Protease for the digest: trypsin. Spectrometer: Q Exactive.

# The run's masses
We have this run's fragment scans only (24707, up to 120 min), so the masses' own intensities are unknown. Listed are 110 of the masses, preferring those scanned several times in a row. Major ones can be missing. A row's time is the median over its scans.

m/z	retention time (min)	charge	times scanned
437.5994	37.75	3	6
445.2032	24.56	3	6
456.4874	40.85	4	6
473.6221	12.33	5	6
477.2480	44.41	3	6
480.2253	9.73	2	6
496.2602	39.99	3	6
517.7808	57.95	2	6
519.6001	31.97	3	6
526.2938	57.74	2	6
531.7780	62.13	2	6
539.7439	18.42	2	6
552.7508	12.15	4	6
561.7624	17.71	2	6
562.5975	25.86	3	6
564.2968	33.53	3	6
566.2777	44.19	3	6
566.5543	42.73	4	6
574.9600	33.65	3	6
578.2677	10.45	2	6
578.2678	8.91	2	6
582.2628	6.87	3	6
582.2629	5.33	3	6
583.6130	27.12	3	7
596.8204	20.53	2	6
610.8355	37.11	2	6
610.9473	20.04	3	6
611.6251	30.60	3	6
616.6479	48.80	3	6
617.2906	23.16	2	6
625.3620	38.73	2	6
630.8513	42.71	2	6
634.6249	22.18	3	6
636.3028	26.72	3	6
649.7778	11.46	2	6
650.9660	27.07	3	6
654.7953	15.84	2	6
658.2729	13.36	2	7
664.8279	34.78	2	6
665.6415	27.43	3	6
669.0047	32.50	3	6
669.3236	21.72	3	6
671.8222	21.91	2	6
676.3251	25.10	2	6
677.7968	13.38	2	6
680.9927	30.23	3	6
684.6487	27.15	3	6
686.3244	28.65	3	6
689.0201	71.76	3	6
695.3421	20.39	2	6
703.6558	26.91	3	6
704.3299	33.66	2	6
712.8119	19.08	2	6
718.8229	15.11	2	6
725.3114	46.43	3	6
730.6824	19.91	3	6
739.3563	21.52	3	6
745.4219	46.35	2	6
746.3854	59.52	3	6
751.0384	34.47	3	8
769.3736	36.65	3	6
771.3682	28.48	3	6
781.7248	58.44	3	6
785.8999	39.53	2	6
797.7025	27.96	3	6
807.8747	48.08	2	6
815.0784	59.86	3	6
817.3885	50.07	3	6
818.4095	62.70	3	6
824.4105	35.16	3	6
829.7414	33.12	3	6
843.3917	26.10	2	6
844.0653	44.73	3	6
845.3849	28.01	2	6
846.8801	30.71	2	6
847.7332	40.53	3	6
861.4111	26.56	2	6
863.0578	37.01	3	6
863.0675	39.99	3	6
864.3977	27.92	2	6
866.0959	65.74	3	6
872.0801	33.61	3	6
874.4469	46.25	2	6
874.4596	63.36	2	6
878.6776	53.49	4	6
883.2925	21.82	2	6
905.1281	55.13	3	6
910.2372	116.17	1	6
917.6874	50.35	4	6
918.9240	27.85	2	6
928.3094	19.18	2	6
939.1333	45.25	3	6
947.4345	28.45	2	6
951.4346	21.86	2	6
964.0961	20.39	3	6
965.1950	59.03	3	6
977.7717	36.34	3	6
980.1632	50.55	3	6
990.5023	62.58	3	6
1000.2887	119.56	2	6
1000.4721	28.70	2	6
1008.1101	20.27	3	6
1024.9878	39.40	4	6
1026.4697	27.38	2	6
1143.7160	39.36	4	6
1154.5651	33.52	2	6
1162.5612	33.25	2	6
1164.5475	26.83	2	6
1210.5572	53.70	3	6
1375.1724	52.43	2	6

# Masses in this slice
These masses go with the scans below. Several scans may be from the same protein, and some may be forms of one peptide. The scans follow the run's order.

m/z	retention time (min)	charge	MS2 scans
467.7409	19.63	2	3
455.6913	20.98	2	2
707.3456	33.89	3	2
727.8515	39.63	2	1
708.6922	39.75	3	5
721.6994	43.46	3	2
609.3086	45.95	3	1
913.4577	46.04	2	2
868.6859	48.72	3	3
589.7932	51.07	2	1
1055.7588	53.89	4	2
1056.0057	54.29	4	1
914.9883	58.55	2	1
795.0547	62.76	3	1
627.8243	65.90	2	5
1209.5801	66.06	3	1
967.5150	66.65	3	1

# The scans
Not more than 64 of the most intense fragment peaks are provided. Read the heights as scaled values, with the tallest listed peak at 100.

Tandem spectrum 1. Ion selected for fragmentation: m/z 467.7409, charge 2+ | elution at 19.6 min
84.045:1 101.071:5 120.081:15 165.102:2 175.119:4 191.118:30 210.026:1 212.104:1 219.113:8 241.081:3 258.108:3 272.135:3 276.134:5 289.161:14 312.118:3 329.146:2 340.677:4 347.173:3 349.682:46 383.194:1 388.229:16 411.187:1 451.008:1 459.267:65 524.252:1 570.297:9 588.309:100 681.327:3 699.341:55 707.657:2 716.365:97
Peak identities:
* 84.045 = imm(E-H2O)
* 101.071 = imm(Q)
* 120.081 = imm(F)
* 175.119 = y(1)+
* 191.118 = a(2)+
* 219.113 = b(2)+
* 258.108 = internal-QE
* 272.135 = y(2)-NH3+
* 276.134 = internal-FQ
* 289.161 = y(2)+
* 329.146 = internal-QEA
* 347.173 = b(3)+
* 349.682 = y(6)-H2O++
* 388.229 = y(3)+
* 459.267 = y(4)+
* 570.297 = y(5)-H2O+
* 588.309 = y(5)+
* 699.341 = y(6)-NH3+
* 716.365 = y(6)+
Candidates, best first: {"AFQEAVNR": "99%"}

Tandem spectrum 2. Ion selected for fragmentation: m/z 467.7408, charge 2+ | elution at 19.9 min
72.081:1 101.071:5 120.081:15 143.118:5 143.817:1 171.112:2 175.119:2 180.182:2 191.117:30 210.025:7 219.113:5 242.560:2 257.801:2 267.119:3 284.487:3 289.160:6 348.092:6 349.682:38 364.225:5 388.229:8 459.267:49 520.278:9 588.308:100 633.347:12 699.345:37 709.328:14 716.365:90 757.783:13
The same precursor as scan 1 and at about the same time. Recurring here: that scan's b(2)+, y(1)+, y(2)+, y(3)+, y(4)+, y(5)+ and y(6)+.
Peak identities:
* 72.081 = imm(V)
* 101.071 = imm(Q)
* 120.081 = imm(F)
* 143.118 = internal-AV-CO
* 171.112 = internal-AV
* 175.119 = y(1)+
* 191.117 = a(2)+
* 219.113 = b(2)+
* 289.160 = y(2)+
* 349.682 = y(6)-H2O++
* 388.229 = y(3)+
* 459.267 = y(4)+
* 588.308 = y(5)+
* 699.345 = y(6)-NH3+
* 716.365 = y(6)+
Candidates, best first: {"AFQEAVNR": "99%"}

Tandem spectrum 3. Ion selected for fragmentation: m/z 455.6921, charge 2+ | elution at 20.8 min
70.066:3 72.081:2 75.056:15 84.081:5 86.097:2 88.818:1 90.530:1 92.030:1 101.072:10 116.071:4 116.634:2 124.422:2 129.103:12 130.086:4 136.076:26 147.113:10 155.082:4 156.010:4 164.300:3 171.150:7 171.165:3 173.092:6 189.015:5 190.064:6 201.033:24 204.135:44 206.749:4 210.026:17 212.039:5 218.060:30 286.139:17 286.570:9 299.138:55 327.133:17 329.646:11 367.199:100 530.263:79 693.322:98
Peak identities:
* 84.081 = imm(K-NH3)
* 129.103 = y(1)-H2O+
* 130.086 = y(1)-NH3+
* 136.076 = imm(Y)
* 147.113 = y(1)+
* 190.064 = a(2)+
* 204.135 = y(2)+
* 218.060 = b(2)+
* 299.138 = internal-YY-CO
* 327.133 = internal-YY
* 367.199 = y(3)+
* 530.263 = y(4)+
* 693.322 = y(5)+
Candidates, best first: {"GC[+57.0215]YYYGK": "99%"}

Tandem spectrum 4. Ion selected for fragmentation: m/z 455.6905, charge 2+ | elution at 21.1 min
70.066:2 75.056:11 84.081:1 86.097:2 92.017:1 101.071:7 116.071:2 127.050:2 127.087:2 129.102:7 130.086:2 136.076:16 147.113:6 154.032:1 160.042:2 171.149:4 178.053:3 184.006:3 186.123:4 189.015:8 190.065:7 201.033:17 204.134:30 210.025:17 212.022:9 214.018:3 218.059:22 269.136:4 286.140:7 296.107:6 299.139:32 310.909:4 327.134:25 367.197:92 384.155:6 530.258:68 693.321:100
The same precursor as scan 3 and at about the same time. Recurring here: scan 3's b(2)+, y(1)+, y(2)+, y(3)+, y(4)+ and y(5)+.
Peak identities:
* 84.081 = imm(K-NH3)
* 129.102 = y(1)-H2O+
* 130.086 = y(1)-NH3+
* 136.076 = imm(Y)
* 147.113 = y(1)+
* 186.123 = y(2)-H2O+
* 190.065 = a(2)+
* 204.134 = y(2)+
* 218.059 = b(2)+
* 299.139 = internal-YY-CO
* 327.134 = internal-YY
* 367.197 = y(3)+
* 384.155 = internal-YYG
* 530.258 = y(4)+
* 693.321 = y(5)+
Candidates, best first: {"GC[+57.0215]YYYGK": "99%"}

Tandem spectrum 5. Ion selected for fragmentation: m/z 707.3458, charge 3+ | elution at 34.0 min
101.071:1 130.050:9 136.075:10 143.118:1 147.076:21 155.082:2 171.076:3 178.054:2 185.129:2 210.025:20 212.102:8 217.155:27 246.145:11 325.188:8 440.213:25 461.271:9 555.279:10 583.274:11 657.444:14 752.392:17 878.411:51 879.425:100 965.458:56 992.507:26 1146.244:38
Peak identities:
* 101.071 = imm(Q)
* 136.075 = imm(Y)
* 143.118 = a(2)+
* 440.213 = b(8)++
* 461.271 = y(4)+
* 878.411 = y(9)+
* 879.425 = b(8)+
* 965.458 = y(10)+
* 992.507 = b(9)+
Candidates, best first: {"GILHSDQQLYSGGSTDSQVK": "90%"}

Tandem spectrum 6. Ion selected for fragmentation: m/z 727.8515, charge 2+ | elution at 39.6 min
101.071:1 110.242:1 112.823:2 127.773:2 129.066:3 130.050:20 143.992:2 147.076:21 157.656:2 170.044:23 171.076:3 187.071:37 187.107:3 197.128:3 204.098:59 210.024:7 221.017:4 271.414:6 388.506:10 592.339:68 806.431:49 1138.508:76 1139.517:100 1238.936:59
Peak identities:
* 101.071 = imm(Q)
* 129.066 = y(1)-H2O+
* 130.050 = y(1)-NH3+
* 147.076 = y(1)+
* 187.071 = y(2)-NH3+
* 197.128 = b(2)+
* 204.098 = y(2)+
* 592.339 = b(6)+
* 806.431 = b(8)+
* 1138.508 = b(11)+
* 1139.517 = b(11)+ M+1
Candidates, best first: {"VPIGPQVDC[+57.0215]DGIGQ": "90%"}

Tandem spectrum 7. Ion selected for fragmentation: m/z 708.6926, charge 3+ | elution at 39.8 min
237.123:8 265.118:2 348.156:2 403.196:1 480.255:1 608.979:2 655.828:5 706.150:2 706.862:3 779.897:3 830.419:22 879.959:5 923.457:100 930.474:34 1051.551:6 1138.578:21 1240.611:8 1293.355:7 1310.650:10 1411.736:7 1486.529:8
Peak identities:
* 237.123 = a(2)+
* 265.118 = b(2)+
* 348.156 = b(3)-H2O+
* 480.255 = y(4)+
* 655.828 = y(13)++
* 779.897 = y(15)++
* 830.419 = y(16)++
* 879.959 = y(17)++
* 923.457 = y(9)+
* 930.474 = y(18)++
* 1051.551 = y(10)+
* 1138.578 = y(11)+
* 1310.650 = y(13)+
* 1411.736 = y(14)+
Candidates, best first: {"TYTVTFTATSKPSGTTSFAR": "99%"}

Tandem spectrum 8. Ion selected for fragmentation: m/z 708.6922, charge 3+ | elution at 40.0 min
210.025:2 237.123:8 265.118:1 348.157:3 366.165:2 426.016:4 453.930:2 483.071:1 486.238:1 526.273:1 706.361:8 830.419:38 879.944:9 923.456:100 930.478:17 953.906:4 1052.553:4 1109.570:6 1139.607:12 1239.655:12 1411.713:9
Same precursor as scan 7 and at about the same time. Recurring here: that scan's b(2)+, y(9)+, y(14)+, y(16)++ and y(18)++.
Peak identities:
* 237.123 = a(2)+
* 265.118 = b(2)+
* 348.157 = b(3)-H2O+
* 366.165 = b(3)+
* 706.361 = y(14)++
* 830.419 = y(16)++
* 923.456 = y(9)+
* 930.478 = y(18)++
* 1411.713 = y(14)+
Candidates, best first: {"TYTVTFTATSKPSGTTSFAR": "90%"}

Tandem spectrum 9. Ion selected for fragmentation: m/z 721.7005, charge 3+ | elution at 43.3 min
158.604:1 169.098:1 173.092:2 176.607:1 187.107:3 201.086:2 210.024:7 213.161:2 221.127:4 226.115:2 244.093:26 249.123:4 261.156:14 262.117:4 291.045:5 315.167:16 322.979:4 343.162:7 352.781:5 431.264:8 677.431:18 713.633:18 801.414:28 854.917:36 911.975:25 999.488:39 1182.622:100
Peak identities:
* 213.161 = internal-VL
* 221.127 = internal-TF-CO
* 244.093 = b(3)+
* 249.123 = internal-TF
* 261.156 = y(2)+
* 262.117 = internal-FN
* 315.167 = a(4)+
* 343.162 = b(4)+
* 431.264 = y(4)+
* 1182.622 = y(12)+
Candidates, best first: {"AGDVLTFNYSSGAHNVVAVNK": "90%"}

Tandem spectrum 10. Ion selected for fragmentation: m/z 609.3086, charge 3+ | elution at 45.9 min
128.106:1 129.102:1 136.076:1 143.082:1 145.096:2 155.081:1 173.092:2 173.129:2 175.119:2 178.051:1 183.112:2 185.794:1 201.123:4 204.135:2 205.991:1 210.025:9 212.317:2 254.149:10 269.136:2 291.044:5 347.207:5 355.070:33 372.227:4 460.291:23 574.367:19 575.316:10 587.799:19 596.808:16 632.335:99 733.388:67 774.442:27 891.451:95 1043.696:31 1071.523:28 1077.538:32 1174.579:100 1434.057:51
Peak identities:
* 143.082 = internal-AA
* 145.096 = internal-TA-CO
* 155.081 = internal-PG
* 173.092 = internal-TA
* 173.129 = a(2)+
* 175.119 = y(1)+
* 183.112 = b(2)-H2O+
* 201.123 = b(2)+
* 254.149 = b(3)-H2O+
* 347.207 = y(3)+
* 460.291 = y(4)+
* 575.316 = y(5)+
* 587.799 = y(12)-H2O++
* 596.808 = y(12)++
* 632.335 = y(6)+
* 733.388 = y(7)+
* 891.451 = y(9)+
* 1077.538 = y(11)-H2O+
* 1174.579 = y(12)-H2O+
Candidates, best first: {"VTAAGSFPGFGTTGDITAR": "99%"}

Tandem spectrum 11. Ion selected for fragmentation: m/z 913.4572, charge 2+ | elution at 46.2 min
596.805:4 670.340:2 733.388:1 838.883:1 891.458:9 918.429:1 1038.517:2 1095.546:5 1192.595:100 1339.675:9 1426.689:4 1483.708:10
The same neutral mass as scan 10, at another charge and at about the same time. Recurring here: scan 10's y(7)+, y(9)+ and y(12)++.
Peak identities:
* 596.805 = y(12)++
* 670.340 = y(13)++
* 733.388 = y(7)+
* 891.458 = y(9)+
* 1038.517 = y(10)+
* 1095.546 = y(11)+
* 1192.595 = y(12)+
* 1339.675 = y(13)+
* 1426.689 = y(14)+
* 1483.708 = y(15)+
Candidates, best first: {"VTAAGSFPGFGTTGDITAR": "90%"}

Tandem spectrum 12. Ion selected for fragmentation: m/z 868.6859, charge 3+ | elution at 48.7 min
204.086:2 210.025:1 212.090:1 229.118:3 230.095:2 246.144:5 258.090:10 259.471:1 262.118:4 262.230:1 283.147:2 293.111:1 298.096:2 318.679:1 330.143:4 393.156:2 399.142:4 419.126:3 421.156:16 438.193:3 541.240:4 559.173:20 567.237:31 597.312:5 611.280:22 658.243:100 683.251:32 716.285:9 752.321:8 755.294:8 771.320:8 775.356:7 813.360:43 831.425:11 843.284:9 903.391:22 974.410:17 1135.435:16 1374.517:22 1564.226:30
Peak identities:
* 229.118 = y(2)-NH3+
* 246.144 = y(2)+
* 399.142 = b(3)+
* 559.173 = b(4)+
* 658.243 = b(5)+
* 716.285 = b(13)++
* 755.294 = b(6)+
* 813.360 = y(6)+
Candidates, best first: {"TC[+57.0215]HC[+57.0215]VPPGTSGNYEAC[+57.0215]PC[+57.0215]YFNL": "90%"}

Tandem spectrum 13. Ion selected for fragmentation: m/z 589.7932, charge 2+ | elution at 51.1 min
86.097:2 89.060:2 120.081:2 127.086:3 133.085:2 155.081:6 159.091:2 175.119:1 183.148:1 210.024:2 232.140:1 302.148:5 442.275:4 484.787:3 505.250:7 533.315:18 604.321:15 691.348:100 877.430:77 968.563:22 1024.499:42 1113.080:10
Peak identities:
* 86.097 = imm(L/I)
* 120.081 = imm(F)
* 127.086 = a(2)+
* 155.081 = b(2)+
* 159.091 = imm(W)
* 175.119 = y(1)+
* 232.140 = y(2)+
* 302.148 = b(3)+
* 505.250 = y(4)+
* 604.321 = y(5)+
* 691.348 = y(6)+
* 877.430 = y(7)+
* 1024.499 = y(8)+
Candidates, best first: {"GPFWSVC[+57.0215]LGR": "99%"}

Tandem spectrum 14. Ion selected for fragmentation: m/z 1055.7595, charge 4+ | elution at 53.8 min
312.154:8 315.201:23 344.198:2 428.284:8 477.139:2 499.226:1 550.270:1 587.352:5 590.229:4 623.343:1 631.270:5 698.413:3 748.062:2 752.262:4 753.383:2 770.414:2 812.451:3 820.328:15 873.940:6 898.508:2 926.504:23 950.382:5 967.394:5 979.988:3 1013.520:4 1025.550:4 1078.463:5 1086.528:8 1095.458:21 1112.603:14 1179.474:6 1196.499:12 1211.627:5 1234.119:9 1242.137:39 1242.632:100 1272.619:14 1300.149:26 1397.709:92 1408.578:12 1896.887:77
Peak identities:
* 312.154 = internal-PVD
* 315.201 = y(3)+
* 344.198 = b(3)+
* 428.284 = y(4)+
* 477.139 = internal-SC[+57.0215]ND
* 587.352 = internal-PTIFK
* 698.413 = y(7)+
* 812.451 = y(8)+
* 820.328 = b(7)+
* 926.504 = y(9)+
* 950.382 = b(8)-NH3+
* 967.394 = b(8)+
* 1025.550 = y(10)+
* 1086.528 = y(20)++
* 1095.458 = b(9)+
* 1112.603 = y(11)+
* 1179.474 = b(10)-NH3+
* 1196.499 = b(10)+
* 1242.137 = y(23)++
* 1242.632 = y(23)++ M+1
* 1272.619 = y(12)+
* 1397.709 = y(26)++
* 1408.578 = b(12)-H2O+
* 1896.887 = y(18)+
Candidates, best first: {"MVLSC[+57.0215]NDFQTTEPVDPTIFKPLGNNEC[+57.0215]SVNNGNVIPAK": "90%"}

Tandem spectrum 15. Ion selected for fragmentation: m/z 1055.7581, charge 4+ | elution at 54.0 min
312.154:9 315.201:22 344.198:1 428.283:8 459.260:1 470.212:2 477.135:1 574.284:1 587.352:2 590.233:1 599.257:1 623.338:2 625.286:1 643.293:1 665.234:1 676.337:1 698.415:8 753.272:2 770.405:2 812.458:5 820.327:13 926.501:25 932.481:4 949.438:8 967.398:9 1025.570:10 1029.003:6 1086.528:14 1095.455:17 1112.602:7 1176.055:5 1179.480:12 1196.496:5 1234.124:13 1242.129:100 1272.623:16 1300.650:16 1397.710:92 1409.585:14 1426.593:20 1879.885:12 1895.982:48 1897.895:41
The same precursor as scan 14 and at about the same time. Recurring here: that scan's y(8)+, y(9)+, y(10)+, y(11)+, y(12)+, y(20)++, y(23)++ and y(26)++.
Peak identities:
* 312.154 = internal-PVD
* 315.201 = y(3)+
* 344.198 = b(3)+
* 428.283 = y(4)+
* 459.260 = internal-PTIF
* 477.135 = internal-SC[+57.0215]ND
* 587.352 = internal-PTIFK
* 623.338 = internal-PVDPTI
* 625.286 = internal-PLGNNE
* 698.415 = y(7)+
* 812.458 = y(8)+
* 820.327 = b(7)+
* 926.501 = y(9)+
* 967.398 = b(8)+
* 1025.570 = y(10)+
* 1086.528 = y(20)++
* 1095.455 = b(9)+
* 1112.602 = y(11)+
* 1179.480 = b(10)-NH3+
* 1196.496 = b(10)+
* 1242.129 = y(23)++
* 1272.623 = y(12)+
* 1397.710 = y(26)++
* 1426.593 = b(12)+
* 1879.885 = y(18)-NH3+
Candidates, best first: {"MVLSC[+57.0215]NDFQTTEPVDPTIFKPLGNNEC[+57.0215]SVNNGNVIPAK": "90%"}

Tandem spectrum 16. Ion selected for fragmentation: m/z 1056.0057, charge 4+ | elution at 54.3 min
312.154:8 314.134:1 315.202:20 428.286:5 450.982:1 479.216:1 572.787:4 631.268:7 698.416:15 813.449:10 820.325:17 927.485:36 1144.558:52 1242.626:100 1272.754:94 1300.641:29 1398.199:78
Compared with scan 14, this peptide measures about 0.98 Da heavier. Shared peaks include that scan's b(7)+, y(3)+, y(4)+ and y(7)+. Shifted by that mass, divided by the ion's charge: scan 14's y(8)+ to 813.449, y(9)+ to 927.485, y(23)++ to 1242.626, y(26)++ to 1398.199.
Peak identities:
* 312.154 = internal-PVD
* 314.134 = internal-DPT
* 315.202 = y(3)+
* 428.286 = y(4)+
* 698.416 = y(7)+
* 813.449 = y(8)+
* 820.325 = b(7)+
* 927.485 = y(9)+
* 1242.626 = y(23)++
* 1398.199 = y(26)++
Candidates, best first: {"MVLSC[+57.0215]NDFQTTEPVDPTIFKPLGNNEC[+57.0215]SVNN[+0.9840]GNVIPAK": "55%"}

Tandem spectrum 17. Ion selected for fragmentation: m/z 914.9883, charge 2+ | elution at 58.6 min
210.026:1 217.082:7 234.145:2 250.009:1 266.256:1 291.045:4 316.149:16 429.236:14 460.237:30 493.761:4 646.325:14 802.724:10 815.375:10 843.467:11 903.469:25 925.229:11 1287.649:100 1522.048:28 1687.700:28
Peak identities:
* 217.082 = b(2)+
* 234.145 = y(2)+
* 316.149 = b(3)+
* 429.236 = b(4)+
* 460.237 = y(4)+
* 646.325 = y(5)+
* 903.469 = y(8)+
* 1287.649 = y(12)+
Candidates, best first: {"SEVIIGVLDTGVWPESK": "99%"}

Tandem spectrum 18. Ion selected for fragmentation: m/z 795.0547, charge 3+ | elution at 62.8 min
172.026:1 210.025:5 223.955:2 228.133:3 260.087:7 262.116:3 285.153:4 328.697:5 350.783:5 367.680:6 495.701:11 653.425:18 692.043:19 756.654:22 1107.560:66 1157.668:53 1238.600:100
Peak identities:
* 228.133 = internal-NI
* 260.087 = b(3)+
* 1107.560 = y(9)+
* 1238.600 = y(10)+
Candidates, best first: {"SGDVNIIGQNFMTGYHVIFDR": "60%"}

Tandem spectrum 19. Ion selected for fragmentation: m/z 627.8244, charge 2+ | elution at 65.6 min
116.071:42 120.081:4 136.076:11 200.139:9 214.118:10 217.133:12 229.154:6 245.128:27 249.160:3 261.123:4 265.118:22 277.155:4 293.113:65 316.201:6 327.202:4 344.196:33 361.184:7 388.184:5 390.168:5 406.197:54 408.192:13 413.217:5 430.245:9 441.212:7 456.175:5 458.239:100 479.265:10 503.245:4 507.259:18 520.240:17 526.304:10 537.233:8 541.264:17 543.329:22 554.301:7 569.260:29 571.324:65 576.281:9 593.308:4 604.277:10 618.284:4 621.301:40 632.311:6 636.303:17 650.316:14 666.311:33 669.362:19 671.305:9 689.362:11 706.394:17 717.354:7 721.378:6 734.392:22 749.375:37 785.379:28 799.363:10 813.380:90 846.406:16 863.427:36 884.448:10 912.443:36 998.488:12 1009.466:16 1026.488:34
Peak identities:
* 116.071 = y(1)+
* 120.081 = imm(F)
* 136.076 = imm(Y)
* 229.154 = y(2)+
* 265.118 = a(2)+
* 293.113 = b(2)+
* 327.202 = internal-VNI
* 344.196 = internal-PFV
* 361.184 = internal-FVN
* 388.184 = b(3)-H2O+
* 406.197 = b(3)+
* 408.192 = internal-YPF
* 458.239 = internal-PFVN
* 507.259 = internal-YPFV
* 541.264 = a(4)+
* 569.260 = b(4)+
* 571.324 = internal-PFVNI
* 666.311 = b(5)+
* 669.362 = y(6)-NH3+
* 813.380 = b(6)+
* 884.448 = a(7)+
* 912.443 = b(7)+
* 1009.466 = b(8)-NH3+
* 1026.488 = b(8)+
Candidates, best first: {"YEIYPFVNIP": "99%"}

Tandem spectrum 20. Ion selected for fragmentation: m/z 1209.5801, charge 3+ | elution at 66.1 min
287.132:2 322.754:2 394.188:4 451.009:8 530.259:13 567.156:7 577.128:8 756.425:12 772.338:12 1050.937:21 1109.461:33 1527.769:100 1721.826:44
Peak identities:
* 530.259 = y(5)+
* 756.425 = y(7)+
* 772.338 = b(14)++
* 1527.769 = y(13)+
Candidates, best first: {"LSKPDEQC[+57.0215]C[+57.0215]PSLAGLLESNPIC[+57.0215]LC[+57.0215]QLLGNPDK": "60%"}

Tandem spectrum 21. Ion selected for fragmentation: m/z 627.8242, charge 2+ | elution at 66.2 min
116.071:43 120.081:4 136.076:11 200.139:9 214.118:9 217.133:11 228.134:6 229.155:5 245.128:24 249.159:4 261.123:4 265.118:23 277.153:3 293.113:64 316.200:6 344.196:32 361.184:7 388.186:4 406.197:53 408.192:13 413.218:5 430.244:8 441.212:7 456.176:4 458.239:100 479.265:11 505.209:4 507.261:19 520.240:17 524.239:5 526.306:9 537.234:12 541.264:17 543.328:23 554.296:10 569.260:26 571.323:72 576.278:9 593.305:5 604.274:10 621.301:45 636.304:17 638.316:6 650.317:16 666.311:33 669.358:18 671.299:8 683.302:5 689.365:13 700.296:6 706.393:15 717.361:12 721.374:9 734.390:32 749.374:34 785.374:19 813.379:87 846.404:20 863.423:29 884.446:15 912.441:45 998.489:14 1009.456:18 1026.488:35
Same precursor as scan 19. Recurring here: that scan's b(3)+, b(4)+, b(5)+, b(6)+, b(7)+, b(8)+, y(1)+ and y(2)+.
Peak identities:
* 116.071 = y(1)+
* 120.081 = imm(F)
* 136.076 = imm(Y)
* 229.155 = y(2)+
* 265.118 = a(2)+
* 293.113 = b(2)+
* 344.196 = internal-PFV
* 361.184 = internal-FVN
* 388.186 = b(3)-H2O+
* 406.197 = b(3)+
* 408.192 = internal-YPF
* 458.239 = internal-PFVN
* 507.261 = internal-YPFV
* 541.264 = a(4)+
* 569.260 = b(4)+
* 571.323 = internal-PFVNI
* 638.316 = a(5)+
* 666.311 = b(5)+
* 669.358 = y(6)-NH3+
* 813.379 = b(6)+
* 912.441 = b(7)+
* 1009.456 = b(8)-NH3+
* 1026.488 = b(8)+
Candidates, best first: {"YEIYPFVNIP": "99%"}

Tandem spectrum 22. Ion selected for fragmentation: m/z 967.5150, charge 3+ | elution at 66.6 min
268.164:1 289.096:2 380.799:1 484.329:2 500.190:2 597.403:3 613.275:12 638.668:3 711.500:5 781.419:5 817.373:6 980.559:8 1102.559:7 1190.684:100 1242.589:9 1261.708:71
Peak identities:
* 289.096 = b(2)+
* 500.190 = b(4)-H2O+
* 613.275 = b(5)-H2O+
* 817.373 = b(6)+
* 980.559 = y(9)+
* 1190.684 = y(11)+
* 1261.708 = y(12)+
Candidates, best first: {"C[+57.0215]QQTIWPGLLSNAGIAPLSTTGFVLQK": "60%"}

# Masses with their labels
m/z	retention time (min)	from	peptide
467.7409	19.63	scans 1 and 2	AFQEAVNR
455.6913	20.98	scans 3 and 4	GC[+57.0215]YYYGK
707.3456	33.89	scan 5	GILHSDQQLYSGGSTDSQVK
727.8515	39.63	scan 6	VPIGPQVDC[+57.0215]DGIGQ
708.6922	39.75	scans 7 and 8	TYTVTFTATSKPSGTTSFAR
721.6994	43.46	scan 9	AGDVLTFNYSSGAHNVVAVNK
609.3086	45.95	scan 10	VTAAGSFPGFGTTGDITAR
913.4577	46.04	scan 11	VTAAGSFPGFGTTGDITAR
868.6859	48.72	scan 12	TC[+57.0215]HC[+57.0215]VPPGTSGNYEAC[+57.0215]PC[+57.0215]YFNL
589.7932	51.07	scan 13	GPFWSVC[+57.0215]LGR
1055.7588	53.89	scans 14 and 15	MVLSC[+57.0215]NDFQTTEPVDPTIFKPLGNNEC[+57.0215]SVNNGNVIPAK
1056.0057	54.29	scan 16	MVLSC[+57.0215]NDFQTTEPVDPTIFKPLGNNEC[+57.0215]SVNN[+0.9840]GNVIPAK (uncertain)
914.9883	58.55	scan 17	SEVIIGVLDTGVWPESK
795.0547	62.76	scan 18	SGDVNIIGQNFMTGYHVIFDR (uncertain)
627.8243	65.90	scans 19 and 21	YEIYPFVNIP
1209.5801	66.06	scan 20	LSKPDEQC[+57.0215]C[+57.0215]PSLAGLLESNPIC[+57.0215]LC[+57.0215]QLLGNPDK (uncertain)
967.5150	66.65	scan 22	C[+57.0215]QQTIWPGLLSNAGIAPLSTTGFVLQK (uncertain)